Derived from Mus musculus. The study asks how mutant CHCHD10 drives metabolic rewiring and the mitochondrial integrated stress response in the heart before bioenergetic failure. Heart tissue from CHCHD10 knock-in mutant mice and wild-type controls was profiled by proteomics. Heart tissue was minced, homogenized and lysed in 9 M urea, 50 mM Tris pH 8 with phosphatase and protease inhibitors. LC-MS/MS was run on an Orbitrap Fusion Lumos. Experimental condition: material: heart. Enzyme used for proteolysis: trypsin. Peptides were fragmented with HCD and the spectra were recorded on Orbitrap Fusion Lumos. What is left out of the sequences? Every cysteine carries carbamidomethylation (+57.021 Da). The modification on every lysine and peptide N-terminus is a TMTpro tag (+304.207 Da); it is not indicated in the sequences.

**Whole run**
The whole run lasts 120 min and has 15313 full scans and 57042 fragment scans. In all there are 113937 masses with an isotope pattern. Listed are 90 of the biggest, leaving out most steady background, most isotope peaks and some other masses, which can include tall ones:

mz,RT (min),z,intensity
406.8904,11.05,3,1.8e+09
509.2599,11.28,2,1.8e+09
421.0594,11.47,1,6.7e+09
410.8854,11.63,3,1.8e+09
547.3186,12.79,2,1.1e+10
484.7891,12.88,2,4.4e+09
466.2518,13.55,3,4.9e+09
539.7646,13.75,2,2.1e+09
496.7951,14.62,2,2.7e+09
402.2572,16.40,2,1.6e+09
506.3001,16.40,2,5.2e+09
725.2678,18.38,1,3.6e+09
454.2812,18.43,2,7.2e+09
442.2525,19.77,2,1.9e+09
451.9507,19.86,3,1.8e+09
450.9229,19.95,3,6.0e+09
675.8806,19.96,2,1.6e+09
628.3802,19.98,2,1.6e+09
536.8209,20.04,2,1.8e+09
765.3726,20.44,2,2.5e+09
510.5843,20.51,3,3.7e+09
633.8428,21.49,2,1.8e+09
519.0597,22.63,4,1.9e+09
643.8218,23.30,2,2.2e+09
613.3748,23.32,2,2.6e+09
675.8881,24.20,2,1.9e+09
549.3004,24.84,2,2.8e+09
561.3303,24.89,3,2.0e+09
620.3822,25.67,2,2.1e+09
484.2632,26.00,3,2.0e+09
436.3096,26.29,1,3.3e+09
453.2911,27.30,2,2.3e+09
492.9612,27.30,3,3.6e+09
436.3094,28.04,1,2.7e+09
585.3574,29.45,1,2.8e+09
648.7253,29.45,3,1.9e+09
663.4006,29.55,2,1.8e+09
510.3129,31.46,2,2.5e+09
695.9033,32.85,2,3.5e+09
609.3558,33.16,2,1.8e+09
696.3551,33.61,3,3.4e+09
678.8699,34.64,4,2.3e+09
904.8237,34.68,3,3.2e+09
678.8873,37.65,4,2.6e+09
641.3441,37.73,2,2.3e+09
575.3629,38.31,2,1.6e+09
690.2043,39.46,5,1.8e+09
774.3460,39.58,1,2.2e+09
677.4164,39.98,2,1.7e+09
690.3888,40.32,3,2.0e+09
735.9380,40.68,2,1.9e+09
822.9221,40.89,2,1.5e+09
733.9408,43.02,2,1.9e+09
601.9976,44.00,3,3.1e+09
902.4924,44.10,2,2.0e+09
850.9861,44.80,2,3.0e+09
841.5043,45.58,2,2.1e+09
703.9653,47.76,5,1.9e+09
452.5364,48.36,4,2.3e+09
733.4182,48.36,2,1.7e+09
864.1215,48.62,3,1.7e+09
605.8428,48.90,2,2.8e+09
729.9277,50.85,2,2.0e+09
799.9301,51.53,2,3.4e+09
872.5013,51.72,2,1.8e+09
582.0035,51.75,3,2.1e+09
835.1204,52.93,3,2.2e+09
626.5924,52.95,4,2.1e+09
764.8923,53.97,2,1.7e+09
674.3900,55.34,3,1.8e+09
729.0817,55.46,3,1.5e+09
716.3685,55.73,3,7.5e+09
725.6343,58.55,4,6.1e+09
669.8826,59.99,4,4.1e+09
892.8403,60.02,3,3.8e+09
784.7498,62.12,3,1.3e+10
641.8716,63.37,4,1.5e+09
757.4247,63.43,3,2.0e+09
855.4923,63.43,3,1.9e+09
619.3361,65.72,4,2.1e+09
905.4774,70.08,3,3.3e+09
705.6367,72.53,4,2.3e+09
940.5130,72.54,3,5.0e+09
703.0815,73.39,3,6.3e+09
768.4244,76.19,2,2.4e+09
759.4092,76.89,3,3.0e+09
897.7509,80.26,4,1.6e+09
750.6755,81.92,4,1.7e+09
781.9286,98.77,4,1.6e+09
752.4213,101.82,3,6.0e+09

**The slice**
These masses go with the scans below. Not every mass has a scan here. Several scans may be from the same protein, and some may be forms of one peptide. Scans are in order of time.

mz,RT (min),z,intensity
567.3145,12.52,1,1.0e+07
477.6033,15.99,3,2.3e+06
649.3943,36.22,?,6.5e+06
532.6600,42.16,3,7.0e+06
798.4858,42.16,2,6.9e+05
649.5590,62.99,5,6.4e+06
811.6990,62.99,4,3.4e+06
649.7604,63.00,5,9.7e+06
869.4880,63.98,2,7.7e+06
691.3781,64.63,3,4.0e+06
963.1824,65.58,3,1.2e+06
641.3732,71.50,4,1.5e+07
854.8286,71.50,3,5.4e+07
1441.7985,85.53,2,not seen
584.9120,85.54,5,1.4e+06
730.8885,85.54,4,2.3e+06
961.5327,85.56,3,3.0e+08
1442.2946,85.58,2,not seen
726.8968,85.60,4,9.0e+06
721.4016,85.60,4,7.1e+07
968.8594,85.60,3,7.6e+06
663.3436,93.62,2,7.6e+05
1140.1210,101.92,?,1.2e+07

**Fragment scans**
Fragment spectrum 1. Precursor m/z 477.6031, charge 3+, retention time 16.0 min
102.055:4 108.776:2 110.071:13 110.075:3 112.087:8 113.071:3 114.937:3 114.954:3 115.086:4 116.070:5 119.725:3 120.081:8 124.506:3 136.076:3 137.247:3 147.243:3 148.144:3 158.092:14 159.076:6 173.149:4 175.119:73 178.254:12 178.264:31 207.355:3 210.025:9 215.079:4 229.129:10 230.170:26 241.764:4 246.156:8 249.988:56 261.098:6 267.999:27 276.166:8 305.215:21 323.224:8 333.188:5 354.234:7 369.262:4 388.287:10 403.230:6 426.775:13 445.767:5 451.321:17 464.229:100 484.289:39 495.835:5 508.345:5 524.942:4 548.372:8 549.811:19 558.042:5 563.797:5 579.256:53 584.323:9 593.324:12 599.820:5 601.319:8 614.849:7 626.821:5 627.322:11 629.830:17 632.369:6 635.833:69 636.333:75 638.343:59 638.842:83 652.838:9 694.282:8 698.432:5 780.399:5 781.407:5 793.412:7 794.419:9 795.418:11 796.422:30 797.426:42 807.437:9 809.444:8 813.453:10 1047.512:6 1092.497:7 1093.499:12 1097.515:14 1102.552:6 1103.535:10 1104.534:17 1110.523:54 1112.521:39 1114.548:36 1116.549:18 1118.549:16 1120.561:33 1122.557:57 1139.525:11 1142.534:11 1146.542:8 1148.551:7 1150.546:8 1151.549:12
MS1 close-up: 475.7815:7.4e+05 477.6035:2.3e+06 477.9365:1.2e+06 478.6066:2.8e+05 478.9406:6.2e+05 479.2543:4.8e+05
Labelled peaks: {"175.119": "y1 +R", "246.156": "y2 +A", "333.188": "y3 +S", "464.229": "y4 +M", "579.256": "y5 +D", "694.282": "y6 +D", "369.262": "b1++ +K", "426.775": "b2++ +D", "484.289": "b3++ +D", "549.811": "b4++ +M", "593.324": "b5++ +S", "158.092": "y1-NH3", "229.129": "y2-NH3", "584.323": "b5-H2O++", "112.087": "Imm-R-NH3", "305.215": "cleaved tag"}
Possible peptides:
- KDDMSAR	very strong, 99%

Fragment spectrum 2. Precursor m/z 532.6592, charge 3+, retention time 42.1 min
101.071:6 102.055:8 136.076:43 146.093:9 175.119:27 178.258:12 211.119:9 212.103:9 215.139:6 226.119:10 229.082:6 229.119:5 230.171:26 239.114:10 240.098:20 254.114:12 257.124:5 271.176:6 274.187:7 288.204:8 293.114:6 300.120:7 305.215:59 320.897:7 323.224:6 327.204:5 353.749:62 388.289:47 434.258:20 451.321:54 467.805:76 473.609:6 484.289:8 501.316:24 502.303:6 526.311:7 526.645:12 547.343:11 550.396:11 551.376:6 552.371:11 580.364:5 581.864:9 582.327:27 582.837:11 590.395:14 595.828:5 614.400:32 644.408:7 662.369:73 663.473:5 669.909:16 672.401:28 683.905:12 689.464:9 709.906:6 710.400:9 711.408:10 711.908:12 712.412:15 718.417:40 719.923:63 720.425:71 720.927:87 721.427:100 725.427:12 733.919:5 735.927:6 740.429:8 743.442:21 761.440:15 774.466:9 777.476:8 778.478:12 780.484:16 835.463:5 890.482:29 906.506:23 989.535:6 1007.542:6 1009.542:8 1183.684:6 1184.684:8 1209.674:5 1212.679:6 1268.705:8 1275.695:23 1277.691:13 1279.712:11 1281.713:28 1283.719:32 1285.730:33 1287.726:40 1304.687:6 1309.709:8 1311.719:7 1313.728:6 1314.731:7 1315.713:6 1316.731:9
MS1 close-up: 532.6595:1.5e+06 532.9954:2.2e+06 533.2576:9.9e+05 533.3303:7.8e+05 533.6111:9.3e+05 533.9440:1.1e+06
Labelled peaks: {"451.321": "y1 +K", "353.749": "y3++ +VR", "467.805": "y5++ +VE", "581.864": "y7++ +ID", "434.258": "b1 +E", "547.343": "b2 +I", "662.369": "b3 +D", "761.440": "b4 +V", "890.482": "b5 +E", "590.395": "y2-NH3", "689.464": "y3-NH3", "484.289": "int. VEVR", "102.055": "Imm-E", "305.215": "cleaved tag"}
Possible peptides:
- EIDVEVRK	very strong, 99%

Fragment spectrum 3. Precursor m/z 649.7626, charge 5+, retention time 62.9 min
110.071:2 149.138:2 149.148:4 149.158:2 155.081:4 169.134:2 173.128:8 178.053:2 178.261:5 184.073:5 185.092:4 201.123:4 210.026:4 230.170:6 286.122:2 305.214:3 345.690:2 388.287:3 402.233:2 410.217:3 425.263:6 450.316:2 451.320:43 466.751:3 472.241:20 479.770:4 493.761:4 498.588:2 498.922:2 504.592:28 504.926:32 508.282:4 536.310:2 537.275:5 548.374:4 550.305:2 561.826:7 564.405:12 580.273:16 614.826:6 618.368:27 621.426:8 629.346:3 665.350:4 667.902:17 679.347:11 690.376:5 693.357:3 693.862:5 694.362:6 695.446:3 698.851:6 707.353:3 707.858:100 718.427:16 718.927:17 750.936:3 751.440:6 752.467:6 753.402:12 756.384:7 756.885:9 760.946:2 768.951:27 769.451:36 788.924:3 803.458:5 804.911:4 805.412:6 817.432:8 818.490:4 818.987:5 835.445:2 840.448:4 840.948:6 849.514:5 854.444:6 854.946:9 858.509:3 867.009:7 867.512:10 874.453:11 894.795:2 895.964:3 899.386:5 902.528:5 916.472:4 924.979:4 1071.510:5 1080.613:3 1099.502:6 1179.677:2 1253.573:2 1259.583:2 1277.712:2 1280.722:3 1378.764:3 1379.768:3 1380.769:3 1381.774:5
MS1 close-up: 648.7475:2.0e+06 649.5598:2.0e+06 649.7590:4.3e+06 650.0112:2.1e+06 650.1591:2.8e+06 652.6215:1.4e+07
Labelled peaks: {"451.320": "y1 +K", "564.405": "y2 +L", "621.426": "y3 +G", "561.826": "y7++", "618.368": "y8++ +L", "667.902": "y9++ +V", "718.427": "y10++ +T", "768.951": "y11++ +T", "818.490": "y12++ +V", "867.009": "y13++ +P", "580.273": "b2 +CD", "693.357": "b3 +L", "493.761": "b5++ +HR", "550.305": "b6++ +L", "614.826": "b7++ +E", "410.217": "b7+++", "679.347": "b8++ +E", "707.858": "b9++ +G", "472.241": "b9+++", "756.384": "b10++ +P", "504.592": "b10+++", "804.911": "b11++ +P", "854.444": "b12++ +V", "698.851": "b9-H2O++", "895.964": "b13-H2O++", "155.081": "int. GP", "173.128": "int. VT-CO", "201.123": "int. VT", "110.071": "Imm-H", "305.214": "cleaved tag", "504.926": "b10+++ 13C", "694.362": "b3 13C", "718.927": "y10++ 13C", "756.885": "b10++ 13C", "769.451": "y11++ 13C", "805.412": "b11++ 13C", "818.987": "y12++ 13C", "854.946": "b12++ 13C", "867.512": "y13++ 13C"}
Possible peptides:
- CDLHRLEEGPPVTTVLTREDGLK as its M+1 isotope	very strong, 99%

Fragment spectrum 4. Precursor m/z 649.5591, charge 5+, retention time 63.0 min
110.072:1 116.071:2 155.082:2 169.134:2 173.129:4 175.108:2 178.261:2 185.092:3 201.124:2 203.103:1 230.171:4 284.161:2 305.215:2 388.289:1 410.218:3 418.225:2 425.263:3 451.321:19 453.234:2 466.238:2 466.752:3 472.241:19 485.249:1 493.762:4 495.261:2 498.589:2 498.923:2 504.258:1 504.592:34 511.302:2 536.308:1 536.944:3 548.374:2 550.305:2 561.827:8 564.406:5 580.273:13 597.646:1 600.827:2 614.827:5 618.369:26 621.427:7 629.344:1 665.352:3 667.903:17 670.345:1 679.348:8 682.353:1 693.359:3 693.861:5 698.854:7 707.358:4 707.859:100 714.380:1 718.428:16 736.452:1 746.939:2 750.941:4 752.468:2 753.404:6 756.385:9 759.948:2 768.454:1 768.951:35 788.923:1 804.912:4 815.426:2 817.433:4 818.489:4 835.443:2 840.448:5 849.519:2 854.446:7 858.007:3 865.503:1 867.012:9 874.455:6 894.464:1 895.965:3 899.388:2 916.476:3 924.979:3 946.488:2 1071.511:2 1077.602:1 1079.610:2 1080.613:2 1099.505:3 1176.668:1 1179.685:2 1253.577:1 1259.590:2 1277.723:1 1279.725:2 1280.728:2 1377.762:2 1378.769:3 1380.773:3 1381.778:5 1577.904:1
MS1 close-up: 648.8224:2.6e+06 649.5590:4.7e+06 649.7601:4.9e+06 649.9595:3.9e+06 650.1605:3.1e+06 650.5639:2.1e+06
Labelled peaks: {"451.321": "y1 +K", "564.406": "y2 +L", "621.427": "y3 +G", "736.452": "y4 +D", "865.503": "y5 +E", "511.302": "y6++ +R", "561.827": "y7++ +T", "618.369": "y8++ +L", "667.903": "y9++ +V", "718.428": "y10++ +T", "768.951": "y11++ +T", "818.489": "y12++ +V", "867.012": "y13++ +P", "580.273": "b2 +CD", "693.359": "b3 +L", "493.762": "b5++ +HR", "550.305": "b6++ +L", "614.827": "b7++ +E", "410.218": "b7+++", "679.348": "b8++ +E", "453.234": "b8+++", "707.859": "b9++ +G", "472.241": "b9+++", "756.385": "b10++ +P", "504.592": "b10+++", "804.912": "b11++ +P", "536.944": "b11+++", "854.446": "b12++ +V", "759.948": "y11-H2O++", "858.007": "y13-H2O++", "485.249": "b5-NH3++", "698.854": "b9-H2O++", "895.965": "b13-H2O++", "946.488": "b14-H2O++", "155.082": "int. GP", "173.129": "int. VT-CO", "175.108": "int. TT-CO", "185.092": "int. TT-H2O", "201.124": "int. VT", "203.103": "int. TT", "110.072": "Imm-H", "305.215": "cleaved tag"}
Possible peptides:
- CDLHRLEEGPPVTTVLTREDGLK	very strong, 99%

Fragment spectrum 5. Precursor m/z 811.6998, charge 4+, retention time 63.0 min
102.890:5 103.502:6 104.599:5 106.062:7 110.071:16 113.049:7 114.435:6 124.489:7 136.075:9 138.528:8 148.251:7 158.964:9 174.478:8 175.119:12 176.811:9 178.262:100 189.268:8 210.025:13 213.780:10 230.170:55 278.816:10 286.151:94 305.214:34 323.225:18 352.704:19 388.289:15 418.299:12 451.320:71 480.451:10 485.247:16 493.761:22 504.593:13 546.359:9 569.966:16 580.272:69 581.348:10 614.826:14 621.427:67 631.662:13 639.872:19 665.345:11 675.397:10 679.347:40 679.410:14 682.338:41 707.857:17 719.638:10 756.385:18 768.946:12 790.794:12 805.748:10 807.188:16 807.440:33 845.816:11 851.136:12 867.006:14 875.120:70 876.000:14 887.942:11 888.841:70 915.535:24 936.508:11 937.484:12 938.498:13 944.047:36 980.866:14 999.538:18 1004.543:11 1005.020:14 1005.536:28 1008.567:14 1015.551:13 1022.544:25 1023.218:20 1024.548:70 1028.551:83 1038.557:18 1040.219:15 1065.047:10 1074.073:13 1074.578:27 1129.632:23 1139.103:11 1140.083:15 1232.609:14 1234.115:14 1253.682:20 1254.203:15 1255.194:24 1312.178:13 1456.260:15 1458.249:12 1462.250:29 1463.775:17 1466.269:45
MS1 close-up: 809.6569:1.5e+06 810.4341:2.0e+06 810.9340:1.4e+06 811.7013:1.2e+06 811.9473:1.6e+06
The same neutral mass as scan 4, at another charge and at about the same time. Shared peaks include scan 4's b8++, b9++, b10++, b10+++, y1, y3, y11++ and y13++.
Labelled peaks: {"451.320": "y1 +K", "621.427": "y3 +GL", "768.946": "y11++", "867.006": "y13++ +PV", "915.535": "y14++ +P", "944.047": "y15++ +G", "1008.567": "y16++ +E", "1129.632": "y18++ +LE", "851.136": "y20+++ +HR", "888.841": "y21+++ +L", "580.272": "b2 +CD", "493.761": "b5++ +LHR", "614.826": "b7++ +LE", "679.347": "b8++ +E", "707.857": "b9++ +G", "756.385": "b10++ +P", "504.593": "b10+++", "569.966": "b12+++ +PV", "1005.020": "b15++ +TTV", "1312.178": "b20++", "875.120": "b20+++", "485.247": "b5-NH3++", "807.188": "precursor-H2O++++", "807.440": "precursor-NH3++++", "110.071": "Imm-H", "305.214": "cleaved tag"}
Possible peptides:
- CDLHRLEEGPPVTTVLTREDGLK	very strong, 99%

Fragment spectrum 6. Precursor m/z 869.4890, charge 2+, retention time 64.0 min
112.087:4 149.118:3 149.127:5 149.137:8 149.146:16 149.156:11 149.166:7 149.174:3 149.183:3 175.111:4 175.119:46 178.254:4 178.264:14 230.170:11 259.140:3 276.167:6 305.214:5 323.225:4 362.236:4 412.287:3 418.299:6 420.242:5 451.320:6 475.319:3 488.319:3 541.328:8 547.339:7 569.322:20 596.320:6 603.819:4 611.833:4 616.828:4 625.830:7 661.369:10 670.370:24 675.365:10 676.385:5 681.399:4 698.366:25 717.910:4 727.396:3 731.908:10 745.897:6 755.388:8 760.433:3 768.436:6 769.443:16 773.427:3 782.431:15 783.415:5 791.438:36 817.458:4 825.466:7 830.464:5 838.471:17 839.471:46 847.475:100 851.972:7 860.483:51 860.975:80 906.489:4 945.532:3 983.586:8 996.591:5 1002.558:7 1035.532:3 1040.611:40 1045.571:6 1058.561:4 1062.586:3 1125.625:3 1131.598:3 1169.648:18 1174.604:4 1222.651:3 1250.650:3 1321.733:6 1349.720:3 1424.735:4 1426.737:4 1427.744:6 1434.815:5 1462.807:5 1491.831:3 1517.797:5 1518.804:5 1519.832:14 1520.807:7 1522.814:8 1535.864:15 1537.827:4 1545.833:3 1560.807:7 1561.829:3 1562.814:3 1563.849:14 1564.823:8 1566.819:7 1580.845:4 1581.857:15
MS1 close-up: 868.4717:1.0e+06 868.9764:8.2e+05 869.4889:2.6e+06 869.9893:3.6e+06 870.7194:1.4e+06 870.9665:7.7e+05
Labelled peaks: {"175.119": "y1 +R", "276.167": "y2 +T", "488.319": "y4 +VL", "983.586": "y9", "1040.611": "y10 +G", "1169.648": "y11 +E", "418.299": "b1 +L", "569.322": "b2 +E[+21.9819]", "698.366": "b3 +E", "755.388": "b4 +G", "1250.650": "b9", "1349.720": "b10 +V", "1462.807": "b11 +L", "1563.849": "b12 +T", "259.140": "y2-NH3", "1131.598": "b8-H2O", "1545.833": "b12-H2O", "541.328": "a2", "670.370": "a3", "727.396": "a4", "1321.733": "a10", "1434.815": "a11", "1535.864": "a12", "860.483": "precursor-H2O++", "860.975": "precursor-NH3++", "112.087": "Imm-R-NH3", "305.214": "cleaved tag"}
Possible peptides:
- LEEGPPVTTVLTR plus a sodium ion in place of a proton (+21.982 Da), site not determined	strong, 90%

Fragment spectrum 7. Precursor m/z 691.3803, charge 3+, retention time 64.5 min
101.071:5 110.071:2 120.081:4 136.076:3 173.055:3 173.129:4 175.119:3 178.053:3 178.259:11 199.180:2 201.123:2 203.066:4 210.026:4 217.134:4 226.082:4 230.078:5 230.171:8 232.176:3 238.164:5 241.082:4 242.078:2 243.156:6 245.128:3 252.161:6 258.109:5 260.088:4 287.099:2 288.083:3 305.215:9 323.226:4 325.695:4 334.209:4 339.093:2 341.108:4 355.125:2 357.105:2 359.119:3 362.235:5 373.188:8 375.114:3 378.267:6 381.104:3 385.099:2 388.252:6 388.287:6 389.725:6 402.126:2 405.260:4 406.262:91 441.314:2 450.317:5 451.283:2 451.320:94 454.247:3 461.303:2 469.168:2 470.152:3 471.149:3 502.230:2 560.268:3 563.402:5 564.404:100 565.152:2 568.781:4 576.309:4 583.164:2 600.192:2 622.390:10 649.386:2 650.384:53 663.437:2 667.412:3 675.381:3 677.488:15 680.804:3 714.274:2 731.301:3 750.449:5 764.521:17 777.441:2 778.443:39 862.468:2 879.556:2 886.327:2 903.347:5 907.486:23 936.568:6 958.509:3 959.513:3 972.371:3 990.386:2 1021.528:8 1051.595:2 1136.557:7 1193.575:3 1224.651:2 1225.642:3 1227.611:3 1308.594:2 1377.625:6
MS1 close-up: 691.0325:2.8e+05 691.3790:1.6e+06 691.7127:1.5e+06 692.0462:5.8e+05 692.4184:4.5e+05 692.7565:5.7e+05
Labelled peaks: {"451.320": "y1 +K", "564.404": "y2 +L", "677.488": "y3 +L", "764.521": "y4 +S", "936.568": "y6 +GD", "1051.595": "y7 +D", "406.262": "b1 +T", "650.384": "b3 +PF", "778.443": "b4 +Q", "907.486": "b5 +E", "1021.528": "b6 +N", "1136.557": "b7 +D", "1193.575": "b8 +G", "1308.594": "b9 +D", "1377.625": "b10-H2O", "378.267": "a1", "622.390": "a3", "750.449": "a4", "173.055": "int. DG", "173.129": "int. SL-CO", "201.123": "int. SL", "203.066": "int. DS", "217.134": "int. PF-CO", "230.078": "int. ND", "242.078": "int. GDS-H2O", "245.128": "int. PF", "258.109": "int. QE", "260.088": "int. GDS", "287.099": "int. NDG", "288.083": "int. DGD", "341.108": "int. END-H2O", "359.119": "int. END", "373.188": "int. PFQ", "375.114": "int. DGDS", "402.126": "int. NDGD", "502.230": "int. PFQE", "731.301": "int. PFQEND", "101.071": "Imm-Q", "120.081": "Imm-F", "305.215": "cleaved tag"}
Possible peptides:
- TPFQENDGDSLLK	very strong, 99%

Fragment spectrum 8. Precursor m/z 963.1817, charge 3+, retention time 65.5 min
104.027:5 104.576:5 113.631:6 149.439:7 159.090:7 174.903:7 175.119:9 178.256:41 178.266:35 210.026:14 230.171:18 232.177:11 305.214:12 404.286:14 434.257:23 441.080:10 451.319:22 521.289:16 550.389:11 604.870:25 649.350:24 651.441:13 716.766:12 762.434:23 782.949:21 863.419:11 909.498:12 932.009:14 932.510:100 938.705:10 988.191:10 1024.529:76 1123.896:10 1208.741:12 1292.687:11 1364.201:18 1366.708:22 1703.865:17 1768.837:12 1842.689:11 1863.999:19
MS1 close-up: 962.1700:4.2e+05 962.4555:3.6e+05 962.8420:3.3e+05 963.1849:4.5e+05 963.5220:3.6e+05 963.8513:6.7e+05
Labelled peaks: {"451.319": "y1 +K", "550.389": "y2 +V", "651.441": "y3 +T", "1208.741": "y8", "604.870": "y8++", "782.949": "y11++ +LQD", "1863.999": "y14 +PSD", "932.510": "y14++", "434.257": "b1 +E", "521.289": "b2 +S", "649.350": "b3 +Q", "762.434": "b4 +L", "909.498": "b5 +F", "1024.529": "b6 +D", "305.214": "cleaved tag"}
Possible peptides:
- ESQLFDPSDLQDTSNRVTVK	very strong, 99%

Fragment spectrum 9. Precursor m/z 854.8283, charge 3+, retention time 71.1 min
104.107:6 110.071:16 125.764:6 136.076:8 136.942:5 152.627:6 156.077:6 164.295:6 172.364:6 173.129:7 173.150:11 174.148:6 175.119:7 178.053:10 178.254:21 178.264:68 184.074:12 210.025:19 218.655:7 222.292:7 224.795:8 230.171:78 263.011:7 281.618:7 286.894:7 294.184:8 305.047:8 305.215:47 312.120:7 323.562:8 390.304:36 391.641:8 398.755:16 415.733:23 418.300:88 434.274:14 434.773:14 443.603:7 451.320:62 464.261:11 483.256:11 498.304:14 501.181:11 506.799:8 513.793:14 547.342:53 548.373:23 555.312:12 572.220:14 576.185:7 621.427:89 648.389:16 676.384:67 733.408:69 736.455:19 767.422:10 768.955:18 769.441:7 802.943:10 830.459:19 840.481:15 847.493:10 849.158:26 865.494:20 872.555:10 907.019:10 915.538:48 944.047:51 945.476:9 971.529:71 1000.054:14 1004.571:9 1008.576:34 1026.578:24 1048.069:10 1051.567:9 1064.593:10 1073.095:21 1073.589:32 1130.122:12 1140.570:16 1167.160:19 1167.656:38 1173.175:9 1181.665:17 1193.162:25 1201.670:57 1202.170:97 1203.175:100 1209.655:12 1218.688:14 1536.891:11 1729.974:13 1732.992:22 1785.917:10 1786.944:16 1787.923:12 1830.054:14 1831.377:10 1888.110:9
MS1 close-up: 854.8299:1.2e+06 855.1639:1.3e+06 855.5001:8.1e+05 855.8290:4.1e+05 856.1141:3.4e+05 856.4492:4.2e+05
Relative to scan 4, the neutral mass is about 681.30 Da lighter. Recurring here: that scan's y1, y3, y4, y5 and y11++.
Labelled peaks: {"451.320": "y1 +K", "621.427": "y3 +GL", "736.455": "y4 +D", "865.494": "y5 +E", "1536.891": "y11", "768.955": "y11++", "1830.054": "y14 +PPV", "915.538": "y14++", "944.047": "y15++ +G", "1008.576": "y16++ +E", "1073.095": "y17++ +E", "418.300": "b1 +L", "547.342": "b2 +E", "676.384": "b3 +E", "733.408": "b4 +G", "830.459": "b5 +P", "1026.578": "b7 +PV", "971.529": "b15++", "847.493": "y5-H2O", "1004.571": "y6-NH3", "1218.688": "y8-NH3", "907.019": "y14-NH3++", "840.481": "b13-H2O++", "1048.069": "b17-NH3++", "390.304": "a1", "648.389": "a3", "849.158": "precursor-NH3+++", "294.184": "int. PPV", "305.215": "cleaved tag", "1073.589": "y17++ 13C"}
Possible peptides:
- LEEGPPVTTVLTREDGLK	very strong, 99%

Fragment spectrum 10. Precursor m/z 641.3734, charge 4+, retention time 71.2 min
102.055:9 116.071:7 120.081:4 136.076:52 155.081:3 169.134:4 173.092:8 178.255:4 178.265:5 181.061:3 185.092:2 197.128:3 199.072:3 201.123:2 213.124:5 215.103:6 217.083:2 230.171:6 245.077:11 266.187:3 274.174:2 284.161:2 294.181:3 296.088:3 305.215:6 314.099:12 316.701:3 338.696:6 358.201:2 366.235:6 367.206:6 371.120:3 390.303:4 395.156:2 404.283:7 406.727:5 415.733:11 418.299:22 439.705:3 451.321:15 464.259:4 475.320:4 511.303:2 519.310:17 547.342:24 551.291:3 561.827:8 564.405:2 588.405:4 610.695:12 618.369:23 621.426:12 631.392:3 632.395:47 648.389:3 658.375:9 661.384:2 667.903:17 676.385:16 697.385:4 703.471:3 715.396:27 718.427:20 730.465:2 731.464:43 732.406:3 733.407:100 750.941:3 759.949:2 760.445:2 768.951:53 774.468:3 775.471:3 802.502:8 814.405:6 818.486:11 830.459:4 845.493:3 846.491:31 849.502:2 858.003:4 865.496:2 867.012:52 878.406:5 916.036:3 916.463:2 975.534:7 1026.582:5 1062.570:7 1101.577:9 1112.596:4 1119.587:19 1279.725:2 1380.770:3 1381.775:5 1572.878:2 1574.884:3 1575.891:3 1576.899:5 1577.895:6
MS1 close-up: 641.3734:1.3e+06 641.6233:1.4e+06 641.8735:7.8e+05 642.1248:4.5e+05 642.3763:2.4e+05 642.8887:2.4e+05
The same neutral mass as scan 9, in a different charge state and at about the same time. The peaks in common include that scan's b3, b4, b5, b7, y1, y3, y5 and y11++.
Labelled peaks: {"451.321": "y1 +K", "564.405": "y2 +L", "621.426": "y3 +G", "865.496": "y5 +ED", "511.303": "y6++ +R", "561.827": "y7++ +T", "618.369": "y8++ +L", "667.903": "y9++ +V", "718.427": "y10++ +T", "768.951": "y11++ +T", "818.486": "y12++ +V", "867.012": "y13++ +P", "610.695": "y14+++ +P", "418.299": "b1 +L", "547.342": "b2 +E", "676.385": "b3 +E", "733.407": "b4 +G", "830.459": "b5 +P", "1026.582": "b7 +PV", "759.949": "y11-H2O++", "760.445": "y11-NH3++", "858.003": "y13-H2O++", "658.375": "b3-H2O", "715.396": "b4-H2O", "390.303": "a1", "648.389": "a3", "155.081": "int. GP", "169.134": "int. PV-CO", "197.128": "int. PV", "201.123": "int. VT", "217.083": "int. ED-CO", "245.077": "int. ED", "294.181": "int. PPV", "102.055": "Imm-E", "305.215": "cleaved tag"}
Possible peptides:
- LEEGPPVTTVLTREDGLK	very strong, 99%

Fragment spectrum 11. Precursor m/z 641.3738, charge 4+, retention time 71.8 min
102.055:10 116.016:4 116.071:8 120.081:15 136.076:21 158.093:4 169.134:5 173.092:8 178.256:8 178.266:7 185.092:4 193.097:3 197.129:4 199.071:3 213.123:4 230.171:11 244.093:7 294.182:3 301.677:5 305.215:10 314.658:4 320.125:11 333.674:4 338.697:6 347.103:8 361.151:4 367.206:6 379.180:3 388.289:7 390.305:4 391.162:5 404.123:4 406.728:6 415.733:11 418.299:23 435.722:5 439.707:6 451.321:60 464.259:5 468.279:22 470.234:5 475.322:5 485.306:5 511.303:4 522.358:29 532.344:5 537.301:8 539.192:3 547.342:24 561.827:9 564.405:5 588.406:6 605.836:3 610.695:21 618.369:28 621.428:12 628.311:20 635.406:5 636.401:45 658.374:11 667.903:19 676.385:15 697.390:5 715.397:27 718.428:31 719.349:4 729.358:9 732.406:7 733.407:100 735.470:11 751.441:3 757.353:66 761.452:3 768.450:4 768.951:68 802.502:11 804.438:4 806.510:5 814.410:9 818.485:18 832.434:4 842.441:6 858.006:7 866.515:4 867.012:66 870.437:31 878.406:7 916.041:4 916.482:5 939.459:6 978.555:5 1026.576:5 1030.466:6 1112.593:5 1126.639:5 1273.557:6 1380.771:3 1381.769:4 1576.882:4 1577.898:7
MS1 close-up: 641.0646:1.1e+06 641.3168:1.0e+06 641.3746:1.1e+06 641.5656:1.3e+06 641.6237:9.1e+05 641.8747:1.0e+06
Same precursor as scan 10. Recurring here: that scan's y7++, y8++, y9++, y10++, y11++, y12++, y13++ and y14+++.
Labelled peaks: {"451.321": "y1 +K", "564.405": "y2 +L", "621.428": "y3 +G", "511.303": "y6++ +RED", "561.827": "y7++ +T", "618.369": "y8++ +L", "667.903": "y9++ +V", "718.428": "y10++ +T", "768.951": "y11++ +T", "818.485": "y12++ +V", "867.012": "y13++ +P", "610.695": "y14+++ +P", "418.299": "b1 +L", "547.342": "b2 +E", "676.385": "b3 +E", "733.407": "b4 +G", "1026.576": "b7 +PPV", "858.006": "y13-H2O++", "658.374": "b3-H2O", "715.397": "b4-H2O", "390.305": "a1", "169.134": "int. PV-CO", "197.129": "int. PV", "294.182": "int. PPV", "102.055": "Imm-E", "305.215": "cleaved tag"}
Possible peptides:
- LEEGPPVTTVLTREDGLK	very strong, 99%
Likely co-fragmented peptide: YCELCADGYFGDAVNAK (4+, m/z 641.07): y2 522.358, b2 628.311, y3 636.401, y4 735.470, b3 757.353, y5 806.510, b4 870.437, y7 978.555, b5 1030.466, b8 1273.557

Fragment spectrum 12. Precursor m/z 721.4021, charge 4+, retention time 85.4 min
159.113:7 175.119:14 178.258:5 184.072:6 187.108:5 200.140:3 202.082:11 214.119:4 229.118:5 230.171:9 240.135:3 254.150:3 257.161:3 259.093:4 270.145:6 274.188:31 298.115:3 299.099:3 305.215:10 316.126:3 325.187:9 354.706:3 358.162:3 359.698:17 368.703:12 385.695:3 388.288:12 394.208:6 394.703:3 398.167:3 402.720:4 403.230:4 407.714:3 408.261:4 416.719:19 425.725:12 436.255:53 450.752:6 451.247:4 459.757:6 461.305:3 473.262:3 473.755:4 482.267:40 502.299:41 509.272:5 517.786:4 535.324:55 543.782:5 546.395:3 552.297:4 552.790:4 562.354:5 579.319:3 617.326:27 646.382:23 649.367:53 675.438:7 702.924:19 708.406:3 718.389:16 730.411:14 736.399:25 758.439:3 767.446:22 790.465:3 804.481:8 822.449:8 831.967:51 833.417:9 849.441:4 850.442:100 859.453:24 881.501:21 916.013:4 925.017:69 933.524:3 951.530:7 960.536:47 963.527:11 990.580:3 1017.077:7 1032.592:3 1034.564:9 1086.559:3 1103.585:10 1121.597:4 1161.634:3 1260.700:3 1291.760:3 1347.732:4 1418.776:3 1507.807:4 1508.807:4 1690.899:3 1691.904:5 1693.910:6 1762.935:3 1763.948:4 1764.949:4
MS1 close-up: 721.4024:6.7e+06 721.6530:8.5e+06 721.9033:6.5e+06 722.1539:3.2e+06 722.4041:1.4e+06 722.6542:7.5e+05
Labelled peaks: {"175.119": "y1 +R", "274.188": "y2 +V", "403.230": "y3 +E", "502.299": "y4 +V", "617.326": "y5 +D", "730.411": "y6 +I", "859.453": "y7 +E", "1291.760": "y8 +K", "646.382": "y8++", "702.924": "y9++ +L", "767.446": "y10++ +E", "831.967": "y11++ +E", "881.501": "y12++ +V", "925.017": "y13++ +S", "960.536": "y14++ +A", "1017.077": "y15++ +L", "436.255": "b1 +M", "535.324": "b2 +V", "649.367": "b3 +N", "736.399": "b4 +S", "850.442": "b5 +N", "963.527": "b6 +L", "1034.564": "b7 +A", "1121.597": "b8 +S", "257.161": "y2-NH3", "758.439": "y10-H2O++", "916.013": "y13-H2O++", "951.530": "y14-H2O++", "718.389": "b4-H2O", "833.417": "b5-NH3", "1103.585": "b8-H2O", "408.261": "a1", "708.406": "a4", "822.449": "a5", "159.113": "int. SV-CO", "184.072": "int. NS-H2O", "187.108": "int. SV", "202.082": "int. NS", "214.119": "int. VN", "229.118": "int. VE", "259.093": "int. EE", "298.115": "int. NSN-H2O", "316.126": "int. NSN", "358.162": "int. VEE", "546.395": "int. LK", "562.354": "int. KE", "675.438": "int. ELK", "790.465": "int. KEID", "804.481": "int. EELK", "305.215": "cleaved tag"}
Possible peptides:
- MVNSNLASVEELKEIDVEVR	very strong, 99%

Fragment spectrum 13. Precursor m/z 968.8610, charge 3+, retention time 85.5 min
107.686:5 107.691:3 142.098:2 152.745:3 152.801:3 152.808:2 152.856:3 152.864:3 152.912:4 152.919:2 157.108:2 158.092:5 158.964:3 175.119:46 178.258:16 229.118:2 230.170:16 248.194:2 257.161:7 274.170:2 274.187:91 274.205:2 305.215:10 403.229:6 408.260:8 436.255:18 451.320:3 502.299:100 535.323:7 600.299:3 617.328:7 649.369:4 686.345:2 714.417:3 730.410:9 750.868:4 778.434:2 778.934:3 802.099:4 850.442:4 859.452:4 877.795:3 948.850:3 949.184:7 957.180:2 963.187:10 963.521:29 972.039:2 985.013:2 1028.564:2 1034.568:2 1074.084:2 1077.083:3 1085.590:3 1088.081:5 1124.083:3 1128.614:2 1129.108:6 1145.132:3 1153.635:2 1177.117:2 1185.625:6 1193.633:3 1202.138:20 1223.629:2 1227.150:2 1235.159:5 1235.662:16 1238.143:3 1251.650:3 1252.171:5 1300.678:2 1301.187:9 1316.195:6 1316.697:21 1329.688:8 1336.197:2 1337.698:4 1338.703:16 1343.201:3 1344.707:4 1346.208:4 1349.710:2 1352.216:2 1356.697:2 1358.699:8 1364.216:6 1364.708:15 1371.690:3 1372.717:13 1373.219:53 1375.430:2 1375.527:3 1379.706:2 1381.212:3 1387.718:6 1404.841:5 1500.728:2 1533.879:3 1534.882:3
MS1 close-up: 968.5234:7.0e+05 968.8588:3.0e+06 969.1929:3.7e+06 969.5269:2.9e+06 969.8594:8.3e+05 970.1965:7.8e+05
Compared with scan 12, the neutral mass is about 21.98 Da heavier. Recurring here: scan 12's b7, y1, y2, y3, y4, y5, y6 and y7.
Labelled peaks: {"175.119": "y1 +R", "274.187": "y2 +V", "403.229": "y3 +E", "502.299": "y4 +V", "617.328": "y5 +D", "730.410": "y6 +I", "859.452": "y7 +E", "1404.841": "y9 +LK", "1533.879": "y10 +E", "1128.614": "y17++", "1185.625": "y18++ +N", "1235.159": "y19++ +V", "436.255": "b1 +M", "535.323": "b2 +V", "649.369": "b3 +N", "850.442": "b5 +SN", "963.521": "b6 +L", "1034.568": "b7 +A", "1371.690": "b10 +SVE[+21.9819]", "1500.728": "b11 +E", "1088.081": "b14++ +LKE", "1202.138": "b16++ +ID", "1316.195": "b18++ +VE", "157.108": "y1-H2O", "158.092": "y1-NH3", "257.161": "y2-NH3", "600.299": "y5-NH3", "1177.117": "y18-NH3++", "1193.633": "b16-NH3++", "408.260": "a1", "963.187": "precursor-NH3+++", "229.118": "int. ID", "305.215": "cleaved tag", "1534.882": "y10 13C"}
Possible peptides:
- MVNSNLASVEELKEIDVEVR with a sodium ion in place of a proton (+21.982 Da); the site is not settled	strong, 90%

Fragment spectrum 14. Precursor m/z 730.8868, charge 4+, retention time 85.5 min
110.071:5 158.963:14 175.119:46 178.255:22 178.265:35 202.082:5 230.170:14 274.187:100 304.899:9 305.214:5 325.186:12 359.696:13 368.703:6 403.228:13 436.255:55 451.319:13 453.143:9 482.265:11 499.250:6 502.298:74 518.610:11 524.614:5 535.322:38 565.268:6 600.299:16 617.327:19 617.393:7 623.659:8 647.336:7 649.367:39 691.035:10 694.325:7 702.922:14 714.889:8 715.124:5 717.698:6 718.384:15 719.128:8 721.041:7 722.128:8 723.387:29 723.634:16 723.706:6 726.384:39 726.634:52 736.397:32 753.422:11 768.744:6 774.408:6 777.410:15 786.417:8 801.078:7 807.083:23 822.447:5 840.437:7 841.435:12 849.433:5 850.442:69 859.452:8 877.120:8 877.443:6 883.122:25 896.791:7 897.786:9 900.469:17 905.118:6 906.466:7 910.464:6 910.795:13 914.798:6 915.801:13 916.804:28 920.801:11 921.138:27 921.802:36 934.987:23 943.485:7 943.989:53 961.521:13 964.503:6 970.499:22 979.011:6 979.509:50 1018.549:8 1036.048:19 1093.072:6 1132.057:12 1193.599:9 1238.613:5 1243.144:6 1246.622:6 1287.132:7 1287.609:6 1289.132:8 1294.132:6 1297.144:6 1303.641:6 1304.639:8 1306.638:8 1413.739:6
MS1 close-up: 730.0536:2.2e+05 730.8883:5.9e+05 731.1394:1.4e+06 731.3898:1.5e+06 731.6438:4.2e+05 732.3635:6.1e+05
Compared with scan 12, this peptide measures about 37.94 Da heavier. Recurring here: that scan's b5, y1, y2, y3, y4, y5, y7 and y9++. Moved by the same mass, divided by the ion's charge: scan 12's y10++ to 786.417, y12++ to 900.469, y13++ to 943.989, y14++ to 979.509, y15++ to 1036.048.
Labelled peaks: {"175.119": "y1 +R", "274.187": "y2 +V", "403.228": "y3 +E", "502.298": "y4 +V", "617.327": "y5 +D", "859.452": "y7 +EI", "702.922": "y9++ +LK", "786.417": "y10++ +E[+37.9469]", "524.614": "y10+++", "900.469": "y12++ +VE", "943.989": "y13++ +S", "979.509": "y14++ +A", "1036.048": "y15++ +L", "691.035": "y15+++", "1093.072": "y16++ +N", "1193.599": "y18++ +NS", "1243.144": "y19++ +V", "436.255": "b1 +M", "535.322": "b2 +V", "649.367": "b3 +N", "736.397": "b4 +S", "850.442": "b5 +N", "600.299": "y5-NH3", "841.435": "y7-H2O", "777.410": "y10-H2O++", "934.987": "y13-H2O++", "970.499": "y14-H2O++", "718.384": "b4-H2O", "822.447": "a5", "726.384": "precursor-H2O++++", "726.634": "precursor-NH3++++", "202.082": "int. NS", "305.214": "cleaved tag"}
Possible peptides:
- MVNSNLASVEELKEIDVEVR with a calcium ion in place of two protons (+37.947 Da); the site is not settled	strong, 90%

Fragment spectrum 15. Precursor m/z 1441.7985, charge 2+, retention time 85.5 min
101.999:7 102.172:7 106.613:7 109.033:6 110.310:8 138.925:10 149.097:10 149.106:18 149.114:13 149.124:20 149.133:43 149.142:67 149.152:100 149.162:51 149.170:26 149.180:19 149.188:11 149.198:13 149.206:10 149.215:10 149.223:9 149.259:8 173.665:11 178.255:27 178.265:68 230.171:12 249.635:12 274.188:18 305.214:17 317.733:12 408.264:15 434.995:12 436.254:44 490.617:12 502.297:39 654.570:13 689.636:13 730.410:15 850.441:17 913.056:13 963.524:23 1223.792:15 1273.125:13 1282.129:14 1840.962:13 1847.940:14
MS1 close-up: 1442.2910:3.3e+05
The same neutral mass as scan 12, in a different charge state and at about the same time. Shared peaks include that scan's b1, b5, b6, y2, y4 and y6.
Labelled peaks: {"274.188": "y2 +VR", "502.297": "y4 +VE", "730.410": "y6 +ID", "436.254": "b1 +M", "850.441": "b5", "963.524": "b6 +L", "408.264": "a1", "305.214": "cleaved tag"}
Possible peptides:
- MVNSNLASVEELKEIDVEVR	strong, 90%

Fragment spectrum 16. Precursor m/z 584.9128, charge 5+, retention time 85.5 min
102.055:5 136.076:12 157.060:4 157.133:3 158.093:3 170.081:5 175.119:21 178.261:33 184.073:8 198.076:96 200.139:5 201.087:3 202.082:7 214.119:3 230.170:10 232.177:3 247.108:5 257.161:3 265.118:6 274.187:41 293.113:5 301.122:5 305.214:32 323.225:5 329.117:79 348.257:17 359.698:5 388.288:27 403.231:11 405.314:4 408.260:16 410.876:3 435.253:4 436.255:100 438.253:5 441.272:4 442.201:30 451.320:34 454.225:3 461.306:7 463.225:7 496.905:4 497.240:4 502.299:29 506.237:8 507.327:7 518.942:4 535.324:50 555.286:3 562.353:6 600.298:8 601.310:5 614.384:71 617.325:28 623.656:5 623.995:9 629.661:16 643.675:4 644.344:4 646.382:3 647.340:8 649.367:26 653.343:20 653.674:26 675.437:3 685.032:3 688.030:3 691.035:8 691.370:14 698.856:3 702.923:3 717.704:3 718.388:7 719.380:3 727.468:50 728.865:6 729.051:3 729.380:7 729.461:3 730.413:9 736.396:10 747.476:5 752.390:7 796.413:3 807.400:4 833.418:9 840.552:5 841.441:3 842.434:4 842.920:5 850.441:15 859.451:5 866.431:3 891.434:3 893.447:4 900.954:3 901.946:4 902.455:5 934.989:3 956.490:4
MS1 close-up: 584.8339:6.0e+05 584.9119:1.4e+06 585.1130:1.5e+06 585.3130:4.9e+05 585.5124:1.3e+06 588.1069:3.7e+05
The same neutral mass as scan 14, at another charge and at about the same time. A modification may sit on another residue here, which would move the fragments between the two sites. Recurring here: scan 14's y1, y2, y3, y4, y5, y7, y9++ and y15+++.
Labelled peaks: {"175.119": "y1 +R", "274.187": "y2 +V", "403.231": "y3 +E", "502.299": "y4 +V", "617.325": "y5 +D", "730.413": "y6 +I", "859.451": "y7 +E", "646.382": "y8++ +K", "702.923": "y9++ +L", "629.661": "y13+++", "653.343": "y14+++ +A", "691.035": "y15+++ +L", "729.051": "y16+++ +N", "436.255": "b1 +M", "535.324": "b2 +V", "649.367": "b3 +N", "736.396": "b4 +S", "850.441": "b5 +N", "158.093": "y1-NH3", "257.161": "y2-NH3", "600.298": "y5-NH3", "841.441": "y7-H2O", "842.434": "y7-NH3", "934.989": "y13-H2O++", "718.388": "b4-H2O", "833.418": "b5-NH3", "408.260": "a1", "507.327": "a2", "675.437": "int. ELK", "102.055": "Imm-E", "305.214": "cleaved tag", "653.674": "y14+++ 13C", "691.370": "y15+++ 13C", "729.380": "y16+++ 13C"}
Possible peptides:
- MVNSNLASVEELKEIDVEVR, carrying a calcium ion in place of two protons (+37.947 Da) at an undetermined site	strong, 90%

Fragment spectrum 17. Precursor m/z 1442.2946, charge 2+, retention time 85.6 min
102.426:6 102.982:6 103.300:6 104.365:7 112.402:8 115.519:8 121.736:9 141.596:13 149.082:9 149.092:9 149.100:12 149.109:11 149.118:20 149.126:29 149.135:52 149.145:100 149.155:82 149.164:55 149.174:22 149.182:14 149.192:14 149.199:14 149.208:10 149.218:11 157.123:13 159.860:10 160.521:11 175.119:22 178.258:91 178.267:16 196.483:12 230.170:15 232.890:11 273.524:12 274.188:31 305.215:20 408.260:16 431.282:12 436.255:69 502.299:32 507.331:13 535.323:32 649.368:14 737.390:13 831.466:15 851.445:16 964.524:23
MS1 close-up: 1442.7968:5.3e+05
Labelled peaks: {"175.119": "y1 +R", "274.188": "y2 +V", "502.299": "y4 +VE", "436.255": "b1 +M", "535.323": "b2 +V", "649.368": "b3 +N", "408.260": "a1", "507.331": "a2", "305.215": "cleaved tag"}
Possible peptides:
- MVNSNLASVEELKEIDVEVR as its M+1 isotope	moderate, 75%
- MVNSN[+0.9840]LASVEELKEIDVEVR	very weak, 5%

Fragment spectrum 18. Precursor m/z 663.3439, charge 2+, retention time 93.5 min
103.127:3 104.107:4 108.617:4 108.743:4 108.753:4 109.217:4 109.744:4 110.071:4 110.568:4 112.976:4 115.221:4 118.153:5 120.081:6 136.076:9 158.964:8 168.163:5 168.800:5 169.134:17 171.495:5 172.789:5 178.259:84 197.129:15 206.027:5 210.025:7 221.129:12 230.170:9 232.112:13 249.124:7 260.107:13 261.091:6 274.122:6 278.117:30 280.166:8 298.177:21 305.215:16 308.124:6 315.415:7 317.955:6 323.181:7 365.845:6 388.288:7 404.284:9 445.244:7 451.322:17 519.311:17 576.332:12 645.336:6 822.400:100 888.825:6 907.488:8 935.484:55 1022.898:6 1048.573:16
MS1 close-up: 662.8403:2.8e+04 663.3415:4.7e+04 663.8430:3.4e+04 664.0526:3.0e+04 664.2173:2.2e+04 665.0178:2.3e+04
Labelled peaks: {"278.117": "y2 +CV", "404.284": "b1 +V", "519.311": "b2 +D", "576.332": "b3 +G", "822.400": "b5 +MD", "935.484": "b6 +I", "1048.573": "b7 +L", "260.107": "y2-H2O", "907.488": "a6", "305.215": "cleaved tag"}
Possible peptides:
- VDGMDILCV	very strong, 99%

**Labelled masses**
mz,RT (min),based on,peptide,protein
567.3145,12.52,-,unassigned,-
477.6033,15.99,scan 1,KDDMSAR,Limch1
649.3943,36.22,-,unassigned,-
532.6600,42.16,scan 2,EIDVEVRK,Pdha1
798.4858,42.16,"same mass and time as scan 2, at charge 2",EIDVEVRK,Pdha1
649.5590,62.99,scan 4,CDLHRLEEGPPVTTVLTREDGLK,Pdha1
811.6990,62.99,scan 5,CDLHRLEEGPPVTTVLTREDGLK,Pdha1
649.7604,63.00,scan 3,CDLHRLEEGPPVTTVLTREDGLK as its M+1 isotope,Pdha1
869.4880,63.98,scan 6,LEEGPPVTTVLTR with a sodium ion in place of a proton (+21.982 Da); the site is not settled,Pdha1
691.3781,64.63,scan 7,TPFQENDGDSLLK,Limch1
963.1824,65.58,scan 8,ESQLFDPSDLQDTSNRVTVK,Limch1
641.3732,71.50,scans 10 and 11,LEEGPPVTTVLTREDGLK,Pdha1
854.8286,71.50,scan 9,LEEGPPVTTVLTREDGLK,Pdha1
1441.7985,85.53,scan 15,MVNSNLASVEELKEIDVEVR,Pdha1
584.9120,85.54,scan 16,"MVNSNLASVEELKEIDVEVR, carrying a calcium ion in place of two protons (+37.947 Da) at an undetermined site",Pdha1
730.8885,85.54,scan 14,"MVNSNLASVEELKEIDVEVR, carrying a calcium ion in place of two protons (+37.947 Da) at an undetermined site",Pdha1
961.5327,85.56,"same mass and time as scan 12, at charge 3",MVNSNLASVEELKEIDVEVR,Pdha1
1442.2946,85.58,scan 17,MVNSNLASVEELKEIDVEVR as its M+1 isotope (uncertain),Pdha1
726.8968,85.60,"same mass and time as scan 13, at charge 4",MVNSNLASVEELKEIDVEVR with a sodium ion in place of a proton (+21.982 Da); the site is not settled,Pdha1
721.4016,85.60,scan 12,MVNSNLASVEELKEIDVEVR,Pdha1
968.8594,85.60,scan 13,"MVNSNLASVEELKEIDVEVR, carrying a sodium ion in place of a proton (+21.982 Da) at an undetermined site",Pdha1
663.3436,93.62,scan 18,VDGMDILCV,Pdha1
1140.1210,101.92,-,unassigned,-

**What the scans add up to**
- Scans 1, 7 and 8: 3 peptides of LIM and calponin homology domains-containing protein 1 (Limch1, Q3UH68). These scans cover residues 96-115, 247-253 and 874-886 of its 1057 residues.
- Scans 2, 3, 4, 5, 6, 9, 10, 11, 12, 13, 14, 15, 16, 17 and 18: 6 peptides of Pyruvate dehydrogenase E1 component subunit alpha, somatic form, mitochondrial (Pdha1, P35486). These scans cover residues 41-63, 254-262 and 324-344 of its 390 residues.